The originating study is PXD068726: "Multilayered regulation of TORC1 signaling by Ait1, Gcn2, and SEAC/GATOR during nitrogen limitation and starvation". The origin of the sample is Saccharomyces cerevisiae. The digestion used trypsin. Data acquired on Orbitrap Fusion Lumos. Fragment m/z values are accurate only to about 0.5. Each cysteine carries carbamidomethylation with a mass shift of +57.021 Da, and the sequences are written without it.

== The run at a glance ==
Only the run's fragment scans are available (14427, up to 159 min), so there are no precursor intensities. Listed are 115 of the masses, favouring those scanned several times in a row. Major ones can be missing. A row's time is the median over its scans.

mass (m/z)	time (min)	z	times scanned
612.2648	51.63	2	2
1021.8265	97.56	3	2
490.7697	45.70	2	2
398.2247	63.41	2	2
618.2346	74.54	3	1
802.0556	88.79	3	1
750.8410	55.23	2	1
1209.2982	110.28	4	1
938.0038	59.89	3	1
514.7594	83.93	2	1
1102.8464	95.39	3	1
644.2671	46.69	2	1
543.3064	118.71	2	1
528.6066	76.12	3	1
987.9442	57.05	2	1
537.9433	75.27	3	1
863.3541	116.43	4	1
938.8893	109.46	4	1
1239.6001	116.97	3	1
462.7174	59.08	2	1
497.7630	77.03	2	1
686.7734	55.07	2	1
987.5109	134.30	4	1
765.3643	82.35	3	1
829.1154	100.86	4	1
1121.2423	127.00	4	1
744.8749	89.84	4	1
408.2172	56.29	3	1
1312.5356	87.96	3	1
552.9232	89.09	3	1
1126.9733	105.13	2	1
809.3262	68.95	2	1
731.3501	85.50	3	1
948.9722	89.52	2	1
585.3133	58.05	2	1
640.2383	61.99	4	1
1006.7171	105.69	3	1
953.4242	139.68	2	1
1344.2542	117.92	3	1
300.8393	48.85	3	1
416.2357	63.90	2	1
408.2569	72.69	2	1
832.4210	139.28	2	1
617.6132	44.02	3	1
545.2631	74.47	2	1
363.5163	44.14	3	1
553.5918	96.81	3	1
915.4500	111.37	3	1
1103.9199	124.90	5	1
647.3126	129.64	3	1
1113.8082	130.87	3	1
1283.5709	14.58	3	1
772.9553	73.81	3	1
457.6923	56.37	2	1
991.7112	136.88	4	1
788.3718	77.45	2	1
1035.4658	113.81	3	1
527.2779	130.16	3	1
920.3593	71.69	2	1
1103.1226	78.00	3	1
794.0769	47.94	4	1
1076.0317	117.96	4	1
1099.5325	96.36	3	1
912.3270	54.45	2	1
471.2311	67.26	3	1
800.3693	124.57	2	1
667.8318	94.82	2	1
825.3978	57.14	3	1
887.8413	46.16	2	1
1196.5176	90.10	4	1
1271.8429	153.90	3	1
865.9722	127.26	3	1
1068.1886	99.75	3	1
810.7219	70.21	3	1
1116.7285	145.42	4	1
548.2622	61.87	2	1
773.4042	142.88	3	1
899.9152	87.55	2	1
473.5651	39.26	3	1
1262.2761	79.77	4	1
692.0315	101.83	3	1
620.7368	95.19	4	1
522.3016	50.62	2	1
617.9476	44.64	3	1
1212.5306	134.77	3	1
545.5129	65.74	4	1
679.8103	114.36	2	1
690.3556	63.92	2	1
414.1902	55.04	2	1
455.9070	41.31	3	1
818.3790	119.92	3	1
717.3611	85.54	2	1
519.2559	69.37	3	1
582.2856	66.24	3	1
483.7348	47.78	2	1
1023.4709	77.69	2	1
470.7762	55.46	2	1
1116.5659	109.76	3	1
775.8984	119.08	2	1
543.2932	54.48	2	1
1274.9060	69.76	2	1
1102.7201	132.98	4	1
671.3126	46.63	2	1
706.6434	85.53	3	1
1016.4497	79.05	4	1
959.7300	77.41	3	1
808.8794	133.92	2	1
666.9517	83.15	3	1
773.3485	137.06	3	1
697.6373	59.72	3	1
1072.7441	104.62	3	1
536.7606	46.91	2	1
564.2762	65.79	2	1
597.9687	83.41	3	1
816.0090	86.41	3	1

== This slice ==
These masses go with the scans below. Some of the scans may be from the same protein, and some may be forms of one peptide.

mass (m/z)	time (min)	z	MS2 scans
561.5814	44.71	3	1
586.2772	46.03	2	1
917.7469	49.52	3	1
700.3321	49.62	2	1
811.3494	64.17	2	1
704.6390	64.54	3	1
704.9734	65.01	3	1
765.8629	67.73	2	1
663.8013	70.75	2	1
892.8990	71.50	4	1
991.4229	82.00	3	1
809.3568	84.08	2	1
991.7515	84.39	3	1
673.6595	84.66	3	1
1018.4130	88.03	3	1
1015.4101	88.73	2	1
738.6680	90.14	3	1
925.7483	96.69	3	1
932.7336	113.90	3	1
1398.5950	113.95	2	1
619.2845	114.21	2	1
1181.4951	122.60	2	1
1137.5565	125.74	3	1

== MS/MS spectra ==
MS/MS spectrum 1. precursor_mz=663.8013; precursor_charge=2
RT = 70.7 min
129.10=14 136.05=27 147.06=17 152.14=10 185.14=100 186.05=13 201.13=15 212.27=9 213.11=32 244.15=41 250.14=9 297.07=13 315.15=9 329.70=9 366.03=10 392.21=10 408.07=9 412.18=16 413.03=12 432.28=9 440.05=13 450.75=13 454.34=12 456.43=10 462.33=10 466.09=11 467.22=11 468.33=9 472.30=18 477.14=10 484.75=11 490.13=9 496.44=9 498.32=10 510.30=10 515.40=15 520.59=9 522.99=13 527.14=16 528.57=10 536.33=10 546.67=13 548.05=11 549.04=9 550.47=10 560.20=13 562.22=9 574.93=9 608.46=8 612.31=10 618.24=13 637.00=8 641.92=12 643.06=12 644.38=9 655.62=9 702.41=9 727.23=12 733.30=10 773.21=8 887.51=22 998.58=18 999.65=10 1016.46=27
Marked peaks: y_1 = 147.06; y_2 = 244.15; y_4 = 510.30; b_2 = 213.11; b_7 = 702.41; y_1-18 = 129.10; y_4-98 = 412.18; y_5-98 = 527.14; y_9-98 = 887.51; y_10-98 = 1016.46; a_2 = 185.14
Peptide: LVEGSTDDS(+79.97)VPK, 0.98

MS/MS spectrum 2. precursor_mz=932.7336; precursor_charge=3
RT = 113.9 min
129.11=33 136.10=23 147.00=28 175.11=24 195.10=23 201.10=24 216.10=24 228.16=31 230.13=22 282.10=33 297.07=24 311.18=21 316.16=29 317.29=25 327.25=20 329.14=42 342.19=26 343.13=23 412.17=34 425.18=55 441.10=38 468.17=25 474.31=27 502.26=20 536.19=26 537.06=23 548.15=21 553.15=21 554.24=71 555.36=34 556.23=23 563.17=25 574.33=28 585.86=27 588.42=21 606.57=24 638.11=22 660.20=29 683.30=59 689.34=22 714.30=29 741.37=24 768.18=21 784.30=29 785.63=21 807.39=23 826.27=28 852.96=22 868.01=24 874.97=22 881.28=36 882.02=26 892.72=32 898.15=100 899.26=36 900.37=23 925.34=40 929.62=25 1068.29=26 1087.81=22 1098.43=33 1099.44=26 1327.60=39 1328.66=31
Marked peaks: y_1 = 147.00; y_3 = 425.18; y_4 = 554.24; y_5 = 683.30; y_5(2+) = 342.19; y_6 = 784.30; y_9 = 1098.43; y_11 = 1327.60; y_12(2+) = 714.30; b_3 = 228.16; b_4 = 329.14; y_1-18 = 129.11; y_4-18 = 536.19; y_7-17 = 881.28; b_4-18 = 311.18; b_5-18 = 412.17; imm(Y) = 136.10; y_4+i = 555.36; y_9+i = 1099.44; y_11+i = 1328.66
Peptide: GGITTGDIS(+79.97)EEETVDNSINTEEYDK, 0.60; GGITTGDISEEET(+79.97)VDNSINTEEYDK, 0.20; GGITT(+79.97)GDISEEETVDNSINTEEYDK, 0.05; GGIT(+79.97)TGDISEEETVDNSINTEEYDK, 0.05

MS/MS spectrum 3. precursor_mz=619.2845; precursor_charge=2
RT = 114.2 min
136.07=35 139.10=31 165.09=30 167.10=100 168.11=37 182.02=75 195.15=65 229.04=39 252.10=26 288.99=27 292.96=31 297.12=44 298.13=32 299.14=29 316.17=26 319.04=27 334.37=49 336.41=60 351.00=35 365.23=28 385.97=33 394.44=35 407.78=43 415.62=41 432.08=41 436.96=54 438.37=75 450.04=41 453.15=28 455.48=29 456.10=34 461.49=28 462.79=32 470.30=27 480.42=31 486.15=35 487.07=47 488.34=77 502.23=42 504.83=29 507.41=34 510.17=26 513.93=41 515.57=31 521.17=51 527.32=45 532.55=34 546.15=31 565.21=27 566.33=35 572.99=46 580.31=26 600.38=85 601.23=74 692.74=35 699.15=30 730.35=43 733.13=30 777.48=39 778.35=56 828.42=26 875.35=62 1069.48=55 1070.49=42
Marked peaks: y_1 = 182.02; y_2 = 297.12; b_3 = 432.08; b_5 = 600.38; b_6 = 699.15; b_7 = 828.42; y_1-17 = 165.09; b_5-98 = 502.23; b_5-98(2+) = 252.10; b_7-98 = 730.35; imm(Y) = 136.07
Peptide: HLT(+79.97)PAVELDY, 0.99

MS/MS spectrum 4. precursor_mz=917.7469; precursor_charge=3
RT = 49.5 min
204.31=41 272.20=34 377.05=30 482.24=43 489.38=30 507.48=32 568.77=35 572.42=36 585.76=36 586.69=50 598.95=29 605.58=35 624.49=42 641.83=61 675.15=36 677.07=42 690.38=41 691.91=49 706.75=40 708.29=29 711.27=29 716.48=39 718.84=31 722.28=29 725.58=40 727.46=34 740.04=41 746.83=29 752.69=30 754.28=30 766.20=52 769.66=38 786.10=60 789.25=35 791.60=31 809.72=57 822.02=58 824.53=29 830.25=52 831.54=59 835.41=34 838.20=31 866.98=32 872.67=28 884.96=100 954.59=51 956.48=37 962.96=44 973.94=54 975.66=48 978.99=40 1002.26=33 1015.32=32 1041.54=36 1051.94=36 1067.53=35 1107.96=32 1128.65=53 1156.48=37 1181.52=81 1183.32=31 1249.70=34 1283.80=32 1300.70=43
Marked peaks: y_9 = 954.59; y_10 = 1041.54; y_11 = 1128.65; y_13 = 1300.70; y_16(2+) = 791.60; y_14-17(2+) = 711.27; y_21-18(3+) = 722.28; b_14-98(2+) = 677.07; b_15-98(2+) = 727.46; p-98(3+) = 884.96
Peptide: LPSSSPHS(+79.97)QAPSGHTASSSTNTSSTTR via the M+1 peak, 0.40; LPSSS(+79.97)PHSQAPSGHTASSSTNTSSTTR via the M+1 peak, 0.20; LPSSSPHSQAPS(+79.97)GHTASSSTNTSSTTR via the M+1 peak, 0.20

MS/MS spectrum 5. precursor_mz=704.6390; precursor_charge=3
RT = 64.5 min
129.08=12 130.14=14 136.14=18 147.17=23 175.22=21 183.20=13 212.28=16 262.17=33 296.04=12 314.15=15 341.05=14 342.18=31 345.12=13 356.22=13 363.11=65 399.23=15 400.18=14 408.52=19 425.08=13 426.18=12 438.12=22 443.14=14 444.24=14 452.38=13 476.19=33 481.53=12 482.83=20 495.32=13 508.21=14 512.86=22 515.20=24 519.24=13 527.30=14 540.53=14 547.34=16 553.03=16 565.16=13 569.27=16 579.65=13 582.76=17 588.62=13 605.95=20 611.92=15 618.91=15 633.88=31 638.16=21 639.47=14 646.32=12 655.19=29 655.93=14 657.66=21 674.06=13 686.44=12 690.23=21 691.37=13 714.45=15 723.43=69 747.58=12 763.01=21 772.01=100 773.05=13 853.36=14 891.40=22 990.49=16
Marked peaks: y_1 = 175.22; y_2 = 262.17; y_3 = 399.23; y_4 = 527.30; y_5 = 690.23; y_6 = 853.36; y_7 = 990.49; y_11(2+) = 723.43; y_12(2+) = 772.01; b_6-98 = 569.27; b_10-98(2+) = 512.86; a_3 = 342.18; imm(Y) = 136.14
Peptide: S(+79.97)TTSLPPENDHYYQHSR, 0.40; ST(+79.97)TSLPPENDHYYQHSR, 0.25; STTS(+79.97)LPPENDHYYQHSR, 0.20; STT(+79.97)SLPPENDHYYQHSR, 0.10

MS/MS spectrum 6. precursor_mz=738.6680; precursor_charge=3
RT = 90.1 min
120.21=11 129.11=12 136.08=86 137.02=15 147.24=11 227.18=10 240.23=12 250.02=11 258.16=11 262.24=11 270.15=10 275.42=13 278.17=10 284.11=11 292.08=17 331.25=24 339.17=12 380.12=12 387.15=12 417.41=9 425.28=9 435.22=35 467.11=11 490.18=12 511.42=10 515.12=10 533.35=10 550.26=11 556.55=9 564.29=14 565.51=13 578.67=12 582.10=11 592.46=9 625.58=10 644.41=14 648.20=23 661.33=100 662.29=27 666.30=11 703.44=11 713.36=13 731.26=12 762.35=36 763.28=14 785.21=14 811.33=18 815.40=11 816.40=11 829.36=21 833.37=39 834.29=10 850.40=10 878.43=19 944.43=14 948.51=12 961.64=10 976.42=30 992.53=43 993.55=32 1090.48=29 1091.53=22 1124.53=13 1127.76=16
Marked peaks: y_1 = 147.24; y_3 = 435.22; y_4 = 564.29; y_5 = 661.33; y_5(2+) = 331.25; y_6 = 762.35; y_7 = 833.37; y_7(2+) = 417.41; y_9 = 1124.53; b_2 = 270.15; b_5 = 666.30; b_6 = 829.36; b_7 = 976.42; b_8 = 1090.48; y_2-17 = 258.16; y_7-18 = 815.40; y_8-17 = 944.43; b_3-98 = 339.17; b_6-18 = 811.33; b_7-98 = 878.43; b_8-98 = 992.53; a_1 or y_1-18 = 129.11; y_7-17 or y_13-18(2+) = 816.40; imm(F) = 120.21; imm(Y) = 136.08; y_5+i = 662.29; y_6+i = 763.28; y_7+i = 834.29; b_8-98+i = 993.55; b_8+i = 1091.53
Peptide: RIS(+79.97)QTYFNYQATPECQK, 0.98

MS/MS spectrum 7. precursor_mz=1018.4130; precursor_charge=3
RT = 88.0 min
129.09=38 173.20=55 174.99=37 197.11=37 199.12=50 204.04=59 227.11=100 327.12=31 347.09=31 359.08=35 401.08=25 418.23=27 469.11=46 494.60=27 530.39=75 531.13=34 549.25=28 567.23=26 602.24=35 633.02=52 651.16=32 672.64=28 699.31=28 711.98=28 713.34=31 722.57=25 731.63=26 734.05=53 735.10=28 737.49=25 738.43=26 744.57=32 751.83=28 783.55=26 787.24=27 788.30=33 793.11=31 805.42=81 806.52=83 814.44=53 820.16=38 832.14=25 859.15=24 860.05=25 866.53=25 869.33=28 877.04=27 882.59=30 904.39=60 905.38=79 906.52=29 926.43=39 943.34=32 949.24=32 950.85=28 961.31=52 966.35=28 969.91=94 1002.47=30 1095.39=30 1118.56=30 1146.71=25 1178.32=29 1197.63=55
Marked peaks: y_1 = 174.99; y_3 = 347.09; y_4 = 418.23; y_6 = 633.02; y_7 = 734.05; y_8 = 805.42; y_9 = 904.39; y_15(2+) = 814.44; y_4-17 = 401.08; y_8-18 = 787.24; b_17-98(2+) = 961.31; a_2 = 173.20; y_7+i = 735.10
Peptide: TVPEQENDES(+79.97)DTS(+79.97)PESNEVATNTAATR via the M+1 peak, 0.20; T(+79.97)VPEQENDESDTS(+79.97)PESNEVATNTAATR via the M+1 peak, 0.20; TVPEQENDESDTS(+79.97)PES(+79.97)NEVATNTAATR via the M+1 peak, 0.10; T(+79.97)VPEQENDESDTSPES(+79.97)NEVATNTAATR via the M+1 peak, 0.10

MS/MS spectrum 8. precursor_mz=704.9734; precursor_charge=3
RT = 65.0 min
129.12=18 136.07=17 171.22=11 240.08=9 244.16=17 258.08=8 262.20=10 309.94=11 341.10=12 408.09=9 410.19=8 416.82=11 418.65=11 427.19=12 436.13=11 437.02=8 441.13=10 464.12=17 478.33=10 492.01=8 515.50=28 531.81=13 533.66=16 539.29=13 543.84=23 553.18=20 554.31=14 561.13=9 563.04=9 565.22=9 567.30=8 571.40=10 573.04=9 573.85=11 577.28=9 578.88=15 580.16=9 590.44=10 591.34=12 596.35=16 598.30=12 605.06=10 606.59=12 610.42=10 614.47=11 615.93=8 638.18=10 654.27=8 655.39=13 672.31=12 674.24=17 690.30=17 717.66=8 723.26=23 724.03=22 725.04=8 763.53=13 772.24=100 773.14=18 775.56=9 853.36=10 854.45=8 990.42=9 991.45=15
Marked peaks: y_2 = 262.20; y_5 = 690.30; y_6 = 853.36; y_7 = 990.42; y_9(2+) = 610.42; y_11(2+) = 723.26; y_12(2+) = 772.24; y_2-18 = 244.16; imm(Y) = 136.07
Peptide: S(+79.97)TTSLPPENDHYYQHSR via the M+1 peak, 0.45; ST(+79.97)TSLPPENDHYYQHSR via the M+1 peak, 0.25; STTS(+79.97)LPPENDHYYQHSR via the M+1 peak, 0.10; STT(+79.97)SLPPENDHYYQHSR via the M+1 peak, 0.05

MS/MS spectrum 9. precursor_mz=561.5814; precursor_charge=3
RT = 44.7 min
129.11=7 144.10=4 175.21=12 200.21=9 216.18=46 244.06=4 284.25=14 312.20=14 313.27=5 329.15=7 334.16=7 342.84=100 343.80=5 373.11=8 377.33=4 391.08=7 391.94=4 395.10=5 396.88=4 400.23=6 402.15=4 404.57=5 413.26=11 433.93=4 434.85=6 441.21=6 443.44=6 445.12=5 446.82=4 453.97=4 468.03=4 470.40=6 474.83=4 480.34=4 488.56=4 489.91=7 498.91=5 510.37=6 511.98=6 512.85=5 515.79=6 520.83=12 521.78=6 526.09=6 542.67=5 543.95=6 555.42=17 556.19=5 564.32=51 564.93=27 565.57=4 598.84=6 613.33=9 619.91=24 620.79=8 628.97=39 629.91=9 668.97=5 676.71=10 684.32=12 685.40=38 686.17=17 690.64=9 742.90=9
Marked peaks: no ion series assigned
Peptide: no peptide assigned

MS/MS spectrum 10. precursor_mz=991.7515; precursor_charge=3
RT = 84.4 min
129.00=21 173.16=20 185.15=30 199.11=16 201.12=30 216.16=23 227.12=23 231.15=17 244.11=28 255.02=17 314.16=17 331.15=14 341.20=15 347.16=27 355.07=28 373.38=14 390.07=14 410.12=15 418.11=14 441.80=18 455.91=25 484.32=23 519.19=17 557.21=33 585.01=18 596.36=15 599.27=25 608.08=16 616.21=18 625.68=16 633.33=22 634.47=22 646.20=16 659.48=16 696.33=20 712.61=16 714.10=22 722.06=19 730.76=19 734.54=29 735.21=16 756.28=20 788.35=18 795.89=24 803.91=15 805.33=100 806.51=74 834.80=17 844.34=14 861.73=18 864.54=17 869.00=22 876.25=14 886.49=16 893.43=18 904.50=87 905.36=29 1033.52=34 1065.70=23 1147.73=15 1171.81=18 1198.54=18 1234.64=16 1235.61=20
Marked peaks: y_3 = 347.16; y_4 = 418.11; y_5 = 519.19; y_6 = 633.33; y_8 = 805.33; y_9 = 904.50; y_10 = 1033.52; y_12 = 1234.64; y_14(2+) = 730.76; b_2 = 201.12; y_8-17 = 788.35; y_9-18 = 886.49; a_2 = 173.16; y_9+i = 905.36
Peptide: TVPEQEN(+0.98)DESDT(+79.97)SPESNEVATNTAATR, 0.70; TVPEQ(+0.98)ENDESDT(+79.97)SPESNEVATNTAATR, 0.10

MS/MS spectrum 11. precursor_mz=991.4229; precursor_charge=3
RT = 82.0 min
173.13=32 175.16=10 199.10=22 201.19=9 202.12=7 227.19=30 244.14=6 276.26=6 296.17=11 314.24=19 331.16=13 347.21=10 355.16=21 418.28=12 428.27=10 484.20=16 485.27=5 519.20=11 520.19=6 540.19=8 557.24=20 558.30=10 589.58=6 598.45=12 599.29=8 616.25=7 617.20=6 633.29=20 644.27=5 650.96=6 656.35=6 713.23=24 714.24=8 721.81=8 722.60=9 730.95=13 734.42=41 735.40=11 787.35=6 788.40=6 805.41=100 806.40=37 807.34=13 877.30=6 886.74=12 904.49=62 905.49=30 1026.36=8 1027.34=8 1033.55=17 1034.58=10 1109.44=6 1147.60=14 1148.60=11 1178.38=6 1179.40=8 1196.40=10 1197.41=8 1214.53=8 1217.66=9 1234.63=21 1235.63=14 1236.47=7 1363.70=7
Marked peaks: y_1 = 175.16; y_2 = 276.26; y_3 = 347.21; y_4 = 418.28; y_5 = 519.20; y_6 = 633.29; y_7 = 734.42; y_8 = 805.41; y_9 = 904.49; y_10 = 1033.55; y_11 = 1147.60; y_12 = 1234.63; y_13 = 1363.70; y_14(2+) = 730.95; b_2 = 201.19; y_6-17 = 616.25; y_8-18 = 787.35; y_8-17 = 788.40; y_12-17 = 1217.66; y_14-18(2+) = 721.81; b_22-98(2+) = 1178.38; a_2 = 173.13; a_6 = 656.35; y_7+i = 735.40; y_8+i = 806.40; y_9+i = 905.49; y_10+i = 1034.58; y_11+i = 1148.60; y_12+i = 1235.63
Peptide: TVPEQENDESDTS(+79.97)PESNEVATNTAATR, 0.35; T(+79.97)VPEQENDESDTSPESNEVATNTAATR, 0.30; TVPEQENDES(+79.97)DTSPESNEVATNTAATR, 0.20; TVPEQENDESDT(+79.97)SPESNEVATNTAATR, 0.15

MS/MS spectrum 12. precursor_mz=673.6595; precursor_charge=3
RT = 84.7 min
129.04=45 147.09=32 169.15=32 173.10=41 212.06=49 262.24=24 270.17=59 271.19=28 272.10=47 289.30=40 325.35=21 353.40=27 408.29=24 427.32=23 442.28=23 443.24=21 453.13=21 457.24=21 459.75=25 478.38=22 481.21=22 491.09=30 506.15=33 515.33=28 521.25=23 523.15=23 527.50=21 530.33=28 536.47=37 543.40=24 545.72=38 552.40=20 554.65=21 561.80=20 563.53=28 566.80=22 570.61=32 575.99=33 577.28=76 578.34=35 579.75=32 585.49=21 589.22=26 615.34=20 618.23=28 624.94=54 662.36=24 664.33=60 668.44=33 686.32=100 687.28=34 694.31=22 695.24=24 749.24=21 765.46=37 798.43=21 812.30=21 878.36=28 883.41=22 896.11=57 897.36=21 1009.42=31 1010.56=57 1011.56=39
Marked peaks: y_1 = 147.09; y_4 = 442.28; y_5 = 589.22; y_6 = 686.32; y_8(2+) = 457.24; y_9 = 1010.56; y_9(2+) = 506.15; b_5 = 695.24; b_7 = 896.11; b_8 = 1009.42; b_7-98 = 798.43; b_7-18 = 878.36; b_10-98(2+) = 561.80; b_11-98(2+) = 618.23; a_1 or y_1-18 = 129.04; y_6+i = 687.28; y_9+i = 1011.56
Peptide: RNT(+79.97)QDSNLPNIPFHASK, 0.70; RNTQDS(+79.97)NLPNIPFHASK, 0.30

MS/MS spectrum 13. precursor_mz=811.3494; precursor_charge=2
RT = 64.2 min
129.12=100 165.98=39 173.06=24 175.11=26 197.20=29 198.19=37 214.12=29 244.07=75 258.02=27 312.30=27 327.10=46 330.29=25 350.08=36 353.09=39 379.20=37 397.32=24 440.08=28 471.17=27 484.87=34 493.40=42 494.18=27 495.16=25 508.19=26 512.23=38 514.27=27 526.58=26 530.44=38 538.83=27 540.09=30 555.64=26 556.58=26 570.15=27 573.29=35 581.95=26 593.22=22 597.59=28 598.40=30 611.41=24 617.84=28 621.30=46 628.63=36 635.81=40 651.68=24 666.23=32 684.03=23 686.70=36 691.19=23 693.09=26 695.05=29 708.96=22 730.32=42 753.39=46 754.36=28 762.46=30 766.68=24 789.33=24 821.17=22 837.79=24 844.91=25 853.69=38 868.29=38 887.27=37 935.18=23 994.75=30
Marked peaks: y_2 = 244.07; y_4 = 512.23; y_10(2+) = 597.59; b_7 = 753.39; b_8 = 868.29; y_1-18 = 129.12; y_3-98 = 327.10; b_3-18 = 353.09; a_2 = 214.12; p-98(2+) = 762.46
Peptide: KIEGGST(+79.97)DIEST(+79.97)PK, 0.45; KIEGGS(+79.97)TDIEST(+79.97)PK, 0.30; KIEGGST(+79.97)DIES(+79.97)TPK, 0.10; KIEGGS(+79.97)TDIES(+79.97)TPK, 0.10

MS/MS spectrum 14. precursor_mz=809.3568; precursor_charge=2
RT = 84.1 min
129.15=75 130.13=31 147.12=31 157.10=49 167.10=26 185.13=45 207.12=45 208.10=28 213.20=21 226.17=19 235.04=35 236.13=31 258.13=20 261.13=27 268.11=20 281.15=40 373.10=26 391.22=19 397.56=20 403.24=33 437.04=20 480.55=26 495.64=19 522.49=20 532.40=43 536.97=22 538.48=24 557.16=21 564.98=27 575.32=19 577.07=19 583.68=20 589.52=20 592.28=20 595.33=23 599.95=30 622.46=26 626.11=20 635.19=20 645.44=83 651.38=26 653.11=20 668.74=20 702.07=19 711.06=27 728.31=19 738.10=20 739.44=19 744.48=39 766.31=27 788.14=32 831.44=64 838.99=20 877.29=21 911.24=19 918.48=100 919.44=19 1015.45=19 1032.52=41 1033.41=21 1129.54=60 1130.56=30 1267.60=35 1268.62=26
Marked peaks: y_3 = 403.24; y_4 = 532.40; y_5 = 645.44; y_6 = 744.48; y_7 = 831.44; y_8 = 918.48; y_9 = 1032.52; y_10 = 1129.54; b_2 = 235.04; y_1-18 = 157.10; y_9-17 = 1015.45; y_11-98(2+) = 599.95; b_4-98 = 391.22; a_2 = 207.12; y_8+i = 919.44; y_9+i = 1033.41; y_10+i = 1130.56
Peptide: FSSS(+79.97)PNSSVLENNR, 0.80; FSS(+79.97)SPNSSVLENNR, 0.15

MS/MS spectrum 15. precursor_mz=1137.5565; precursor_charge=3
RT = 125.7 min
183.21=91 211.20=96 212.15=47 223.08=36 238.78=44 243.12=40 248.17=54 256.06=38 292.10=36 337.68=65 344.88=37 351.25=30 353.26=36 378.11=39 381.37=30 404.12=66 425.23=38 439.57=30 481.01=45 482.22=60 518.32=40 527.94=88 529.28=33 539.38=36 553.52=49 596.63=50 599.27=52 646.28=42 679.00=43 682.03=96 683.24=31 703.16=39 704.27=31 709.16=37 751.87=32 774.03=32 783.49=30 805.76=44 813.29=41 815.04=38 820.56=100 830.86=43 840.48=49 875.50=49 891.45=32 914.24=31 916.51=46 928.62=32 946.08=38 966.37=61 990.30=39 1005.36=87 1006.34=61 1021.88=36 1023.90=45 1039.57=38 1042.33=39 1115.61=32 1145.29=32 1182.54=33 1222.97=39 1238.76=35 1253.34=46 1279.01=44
Marked peaks: y_2 = 248.17; y_4 = 404.12; y_7 = 646.28; y_8 = 703.16; y_10 = 891.45; y_11 = 1005.36; y_17(2+) = 783.49; y_18(2+) = 840.48; b_6 = 599.27; b_19(2+) = 1023.90; y_11+i = 1006.34
Peptide: SAVPLMGT(+79.97)VPLTNQQNNISSSSVNSTGNGAGVTK, 0.35; S(+79.97)AVPLMGTVPLTNQQNNISSSSVNSTGNGAGVTK, 0.20; SAVPLMGTVPLT(+79.97)NQQNNISSSSVNSTGNGAGVTK, 0.15; SAVPLMGTVPLTNQQNNIS(+79.97)SSSVNSTGNGAGVTK, 0.10

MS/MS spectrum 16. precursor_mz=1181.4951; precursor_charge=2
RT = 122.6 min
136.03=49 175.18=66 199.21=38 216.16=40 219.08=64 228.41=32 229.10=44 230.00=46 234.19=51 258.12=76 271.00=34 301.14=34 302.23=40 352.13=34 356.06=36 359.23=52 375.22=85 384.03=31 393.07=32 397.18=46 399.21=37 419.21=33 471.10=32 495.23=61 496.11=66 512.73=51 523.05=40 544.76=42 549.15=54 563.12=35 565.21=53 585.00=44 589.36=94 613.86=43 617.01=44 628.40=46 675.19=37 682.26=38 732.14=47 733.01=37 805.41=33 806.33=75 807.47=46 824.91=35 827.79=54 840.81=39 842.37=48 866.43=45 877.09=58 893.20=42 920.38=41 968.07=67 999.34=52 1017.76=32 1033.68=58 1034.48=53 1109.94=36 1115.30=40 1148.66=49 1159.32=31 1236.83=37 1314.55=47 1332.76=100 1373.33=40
Marked peaks: y_1 = 175.18; y_3 = 375.22; y_5 = 589.36; y_7 = 805.41; y_8 = 920.38; y_9 = 1033.68; y_10 = 1148.66; b_2 = 229.10
Peptide: IDT(+79.97)PCESEDSDLDTDLTSIR, 0.50; IDTPCESEDS(+79.97)DLDTDLTSIR, 0.20; IDTPCES(+79.97)EDSDLDTDLTSIR, 0.15

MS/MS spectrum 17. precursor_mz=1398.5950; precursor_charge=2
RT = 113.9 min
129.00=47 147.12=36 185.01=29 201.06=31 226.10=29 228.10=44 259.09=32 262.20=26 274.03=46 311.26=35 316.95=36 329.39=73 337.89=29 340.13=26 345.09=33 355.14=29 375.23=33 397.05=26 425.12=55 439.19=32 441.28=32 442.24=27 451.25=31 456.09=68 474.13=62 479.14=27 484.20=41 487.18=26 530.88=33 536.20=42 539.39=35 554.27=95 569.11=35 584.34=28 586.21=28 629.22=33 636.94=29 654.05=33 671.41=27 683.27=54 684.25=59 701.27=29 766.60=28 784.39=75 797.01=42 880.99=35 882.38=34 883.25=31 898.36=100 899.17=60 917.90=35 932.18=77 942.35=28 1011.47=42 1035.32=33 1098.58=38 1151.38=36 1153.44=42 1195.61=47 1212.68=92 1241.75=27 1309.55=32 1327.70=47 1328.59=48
Marked peaks: y_1 = 147.12; y_2 = 262.20; y_3 = 425.12; y_4 = 554.27; y_5 = 683.27; y_7 = 898.36; y_9 = 1098.58; y_10 = 1212.68; y_11 = 1327.70; b_3 = 228.10; b_6 = 487.18; b_9 = 882.38; b_7-18 = 584.34; y_6 or b_9-98 = 784.39; y_8 or b_10 = 1011.47; y_7+i = 899.17; y_11+i = 1328.59
Peptide: GGITTGDIS(+79.97)EEETVDNSINTEEYDK, 0.50; GGITT(+79.97)GDISEEETVDNSINTEEYDK, 0.25; GGIT(+79.97)TGDISEEETVDNSINTEEYDK, 0.15; GGITTGDISEEET(+79.97)VDNSINTEEYDK, 0.05

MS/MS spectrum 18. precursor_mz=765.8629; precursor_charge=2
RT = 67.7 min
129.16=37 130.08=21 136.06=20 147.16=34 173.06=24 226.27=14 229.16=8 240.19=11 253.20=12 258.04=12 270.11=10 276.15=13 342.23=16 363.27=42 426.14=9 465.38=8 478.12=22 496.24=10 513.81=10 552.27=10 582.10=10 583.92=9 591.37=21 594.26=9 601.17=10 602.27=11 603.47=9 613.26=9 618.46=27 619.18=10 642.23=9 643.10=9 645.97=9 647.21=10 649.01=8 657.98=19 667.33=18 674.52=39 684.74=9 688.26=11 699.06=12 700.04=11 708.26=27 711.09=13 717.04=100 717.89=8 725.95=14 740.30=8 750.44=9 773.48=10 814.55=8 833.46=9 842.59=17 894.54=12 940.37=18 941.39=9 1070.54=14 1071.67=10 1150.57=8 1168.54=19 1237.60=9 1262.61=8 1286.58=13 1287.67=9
Marked peaks: y_1 = 147.16; y_2 = 276.15; y_3 = 363.27; y_4 = 478.12; y_5 = 591.37; y_7 = 833.46; b_2 = 270.11; b_8 = 940.37; b_10 = 1168.54; y_1-18 = 129.16; b_2-17 = 253.20; b_4-98 = 426.14; b_5-17 = 594.26; b_8-98 = 842.59; b_10-98 = 1070.54; b_10-18 = 1150.57; b_11-18 = 1237.60; b_12-98 = 1286.58; a_4 = 496.24; p-98(2+) = 717.04; b_8+i = 941.39; b_10-98+i = 1071.67; b_12-98+i = 1287.67
Peptide: IRSS(+79.97)SSLELDSEK, 0.35; IRS(+79.97)SSSLELDSEK, 0.30; IRSSS(+79.97)SLELDSEK, 0.20; IRSSSS(+79.97)LELDSEK, 0.15

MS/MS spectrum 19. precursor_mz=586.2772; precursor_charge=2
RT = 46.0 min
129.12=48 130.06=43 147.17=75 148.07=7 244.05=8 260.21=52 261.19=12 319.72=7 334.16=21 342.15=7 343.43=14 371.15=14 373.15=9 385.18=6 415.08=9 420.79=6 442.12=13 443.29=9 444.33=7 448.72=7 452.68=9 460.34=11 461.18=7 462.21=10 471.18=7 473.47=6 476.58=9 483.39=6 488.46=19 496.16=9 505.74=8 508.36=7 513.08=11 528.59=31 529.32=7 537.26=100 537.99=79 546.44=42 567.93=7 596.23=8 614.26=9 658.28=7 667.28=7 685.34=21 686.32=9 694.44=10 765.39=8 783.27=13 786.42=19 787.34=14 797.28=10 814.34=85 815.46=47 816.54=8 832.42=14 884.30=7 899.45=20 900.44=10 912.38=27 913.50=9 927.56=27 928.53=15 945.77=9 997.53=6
Marked peaks: y_1 = 147.17; y_2 = 260.21; y_4 = 460.34; y_9(2+) = 508.36; b_2 = 244.05; b_3 = 373.15; b_7 = 783.27; b_8 = 912.38; b_6-98 = 614.26; b_7-98 = 685.34; b_7-18 = 765.39; b_7-98(2+) = 343.43; b_8-98 = 814.34; b_9-98 = 927.56; a_1 = 129.12; a_8 = 884.30; p-98(2+) = 537.26; b_7-98+i = 686.32; b_8-98+i = 815.46; b_8+i = 913.50
Peptide: RSES(+79.97)ATAEIK, 0.95

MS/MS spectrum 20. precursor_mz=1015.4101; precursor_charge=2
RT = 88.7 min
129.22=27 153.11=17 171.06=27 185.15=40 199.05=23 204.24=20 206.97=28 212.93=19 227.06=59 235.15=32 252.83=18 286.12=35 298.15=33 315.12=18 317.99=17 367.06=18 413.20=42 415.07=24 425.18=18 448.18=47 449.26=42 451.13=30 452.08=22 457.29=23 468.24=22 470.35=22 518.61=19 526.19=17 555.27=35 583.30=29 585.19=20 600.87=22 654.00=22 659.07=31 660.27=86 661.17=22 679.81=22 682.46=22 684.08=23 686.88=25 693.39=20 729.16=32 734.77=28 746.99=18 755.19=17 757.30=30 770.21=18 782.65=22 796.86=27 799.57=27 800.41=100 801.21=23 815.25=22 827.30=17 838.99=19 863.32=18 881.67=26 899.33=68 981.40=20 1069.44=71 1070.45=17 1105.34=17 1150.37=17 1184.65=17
Marked peaks: y_2 = 204.24; y_4 = 448.18; y_6 = 660.27; y_7 = 827.30; b_2 = 235.15; b_4 = 451.13; b_8 = 863.32; y_1-18 = 129.22; y_3-18 = 315.12; y_7-98 = 729.16; y_8-98 = 800.41; y_9-98 = 899.33; y_11-98 = 1069.44; y_11-17 = 1150.37; y_12-98 = 1184.65; b_3-18 = 317.99; a_2 = 206.97; y_6+i = 661.17; y_8-98+i = 801.21; y_11-98+i = 1070.45
Peptide: M(+15.99)STDPEADGIVAS(+79.97)PDDEGK, 0.99

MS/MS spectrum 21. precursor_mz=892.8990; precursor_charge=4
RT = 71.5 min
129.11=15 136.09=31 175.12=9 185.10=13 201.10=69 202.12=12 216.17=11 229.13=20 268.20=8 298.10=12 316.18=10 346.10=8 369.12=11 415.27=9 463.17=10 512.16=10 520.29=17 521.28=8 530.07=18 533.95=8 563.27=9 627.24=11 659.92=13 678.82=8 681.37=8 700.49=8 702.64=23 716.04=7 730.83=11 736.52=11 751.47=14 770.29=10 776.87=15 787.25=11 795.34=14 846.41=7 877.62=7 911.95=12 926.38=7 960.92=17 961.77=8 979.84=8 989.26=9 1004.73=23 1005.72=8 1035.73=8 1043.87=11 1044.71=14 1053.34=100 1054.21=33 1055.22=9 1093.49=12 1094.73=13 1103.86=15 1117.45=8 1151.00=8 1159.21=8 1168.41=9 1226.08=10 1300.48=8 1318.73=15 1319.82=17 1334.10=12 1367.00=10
Marked peaks: y_8 = 877.62; y_10 = 1093.49; y_12 = 1318.73; y_12(2+) = 659.92; y_15(2+) = 846.41; y_17(2+) = 960.92; y_18(2+) = 1004.73; y_19(2+) = 1053.34; y_19(3+) = 702.64; b_2 = 229.13; b_3 = 316.18; y_1-18 = 129.11; y_20-98(2+) = 1094.73; y_21-98(2+) = 1159.21; b_3-18 = 298.10; b_4-18 = 369.12; a_2 = 201.10
Peptide: DISANTTTSFDET(+79.97)PSTEDEKPKSEGAEEESKK via the M+1 peak, 0.30; DISANTTTS(+79.97)FDETPSTEDEKPKSEGAEEESKK via the M+1 peak, 0.20; DISANTT(+79.97)TSFDETPSTEDEKPKSEGAEEESKK via the M+1 peak, 0.10; DIS(+79.97)ANTTTSFDETPSTEDEKPKSEGAEEESKK via the M+1 peak, 0.10

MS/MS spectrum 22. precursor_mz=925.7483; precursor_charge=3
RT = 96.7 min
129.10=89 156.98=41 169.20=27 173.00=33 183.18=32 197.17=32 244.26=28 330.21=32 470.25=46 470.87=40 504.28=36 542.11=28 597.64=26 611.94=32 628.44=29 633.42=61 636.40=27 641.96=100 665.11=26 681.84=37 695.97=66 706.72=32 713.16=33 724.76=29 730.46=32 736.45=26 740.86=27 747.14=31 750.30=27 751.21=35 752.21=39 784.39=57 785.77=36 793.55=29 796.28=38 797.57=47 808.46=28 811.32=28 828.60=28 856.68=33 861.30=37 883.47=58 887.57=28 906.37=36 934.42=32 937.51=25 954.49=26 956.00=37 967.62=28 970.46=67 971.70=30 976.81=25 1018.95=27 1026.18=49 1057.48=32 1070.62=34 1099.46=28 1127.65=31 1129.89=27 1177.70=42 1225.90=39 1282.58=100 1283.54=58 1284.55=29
Marked peaks: no ion series assigned
Peptide: not identified

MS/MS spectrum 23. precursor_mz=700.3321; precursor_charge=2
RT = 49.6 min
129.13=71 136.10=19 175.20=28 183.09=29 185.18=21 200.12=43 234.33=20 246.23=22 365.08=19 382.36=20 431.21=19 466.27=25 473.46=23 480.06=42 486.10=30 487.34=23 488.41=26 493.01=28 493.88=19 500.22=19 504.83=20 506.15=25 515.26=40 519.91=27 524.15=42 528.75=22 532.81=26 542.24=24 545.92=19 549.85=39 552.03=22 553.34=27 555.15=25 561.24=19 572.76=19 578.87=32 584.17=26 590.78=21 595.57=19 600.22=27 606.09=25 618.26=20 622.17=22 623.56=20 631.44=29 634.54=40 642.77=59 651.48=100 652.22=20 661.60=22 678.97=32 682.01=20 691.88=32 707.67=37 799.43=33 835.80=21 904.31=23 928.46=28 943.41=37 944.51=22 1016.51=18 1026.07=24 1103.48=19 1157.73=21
Marked peaks: y_2 = 246.23; y_4 = 473.46; y_8 = 904.31; b_2 = 200.12; b_7 = 799.43; y_1-18 = 129.13; y_9-17 = 1016.51; b_2-17 = 183.09; b_9-98 = 943.41; b_10-98(2+) = 528.75; p-98(2+) = 651.48; b_9-98+i = 944.51
Peptide: KAS(+79.97)ETSDQNIVK, 0.85; KASETS(+79.97)DQNIVK, 0.05; KASET(+79.97)SDQNIVK, 0.05

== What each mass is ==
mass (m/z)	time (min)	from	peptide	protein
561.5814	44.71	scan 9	unknown	-
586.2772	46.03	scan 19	RSES(+79.97)ATAEIK	MSS4
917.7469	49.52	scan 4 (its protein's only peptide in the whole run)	LPSSSPHS(+79.97)QAPSGHTASSSTNTSSTTR via the M+1 peak (only a guess)	RSP5, if the peptide is right (rests on one peptide)
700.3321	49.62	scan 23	KAS(+79.97)ETSDQNIVK (site uncertain)	UTP22
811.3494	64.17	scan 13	KIEGGST(+79.97)DIEST(+79.97)PK (site uncertain)	ASF1
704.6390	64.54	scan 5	S(+79.97)TTSLPPENDHYYQHSR (site uncertain)	MSS4
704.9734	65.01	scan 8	S(+79.97)TTSLPPENDHYYQHSR via the M+1 peak (site uncertain)	MSS4
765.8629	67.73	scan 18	IRSS(+79.97)SSLELDSEK (site uncertain)	IMH1
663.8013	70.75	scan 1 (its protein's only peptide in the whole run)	LVEGSTDDS(+79.97)VPK	ATG9 (rests on one peptide)
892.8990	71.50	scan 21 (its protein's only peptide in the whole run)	DISANTTTSFDET(+79.97)PSTEDEKPKSEGAEEESKK via the M+1 peak (only a guess)	YPR148C, if the peptide is right (rests on one peptide)
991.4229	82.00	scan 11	TVPEQENDESDTS(+79.97)PESNEVATNTAATR (site uncertain)	UTP22
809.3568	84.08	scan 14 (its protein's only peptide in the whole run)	FSSS(+79.97)PNSSVLENNR (site uncertain)	ROX1 (rests on one peptide)
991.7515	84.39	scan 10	TVPEQEN(+0.98)DESDT(+79.97)SPESNEVATNTAATR (uncertain)	UTP22, if the peptide is right
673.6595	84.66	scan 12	RNT(+79.97)QDSNLPNIPFHASK (site uncertain)	MSS4
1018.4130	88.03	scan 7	TVPEQENDES(+79.97)DTS(+79.97)PESNEVATNTAATR via the M+1 peak (only a guess)	UTP22, if the peptide is right
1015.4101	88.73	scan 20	M(+15.99)STDPEADGIVAS(+79.97)PDDEGK	RUD3
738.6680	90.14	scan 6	RIS(+79.97)QTYFNYQATPECQK	VHC1
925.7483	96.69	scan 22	unknown	-
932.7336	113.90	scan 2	GGITTGDIS(+79.97)EEETVDNSINTEEYDK (site uncertain)	IMH1
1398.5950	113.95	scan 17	GGITTGDIS(+79.97)EEETVDNSINTEEYDK (site uncertain)	IMH1
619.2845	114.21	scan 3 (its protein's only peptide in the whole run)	HLT(+79.97)PAVELDY	PRP40 (rests on one peptide)
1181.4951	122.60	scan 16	IDT(+79.97)PCESEDSDLDTDLTSIR (site uncertain)	VHC1
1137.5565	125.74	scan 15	SAVPLMGT(+79.97)VPLTNQQNNISSSSVNSTGNGAGVTK (only a guess)	MSN2, if the peptide is right

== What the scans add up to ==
- Scans 2, 17 and 18: 2 peptides of Golgin IMH1 (IMH1, Q06704). These scans cover residues 300-324 and 852-864 of its 911 residues.
- Scans 5, 8, 12 and 19: 3 peptides of Phosphatidylinositol 4-phosphate 5-kinase MSS4 (MSS4, P38994). These scans cover residues 220-236, 294-310 and 338-347 of its 779 residues.
- Scans 6 and 16: 2 peptides of Vacuolar cation-chloride cotransporter 1 (VHC1, P38329). These scans cover residues 32-48 and 909-928 of its 1120 residues.
- Scans 11 and 23: 2 peptides of U3 small nucleolar RNA-associated protein 22 (UTP22, P53254). These scans cover residues 8-19 and 49-75 of its 1237 residues. Scans 7 and 10 may belong here too.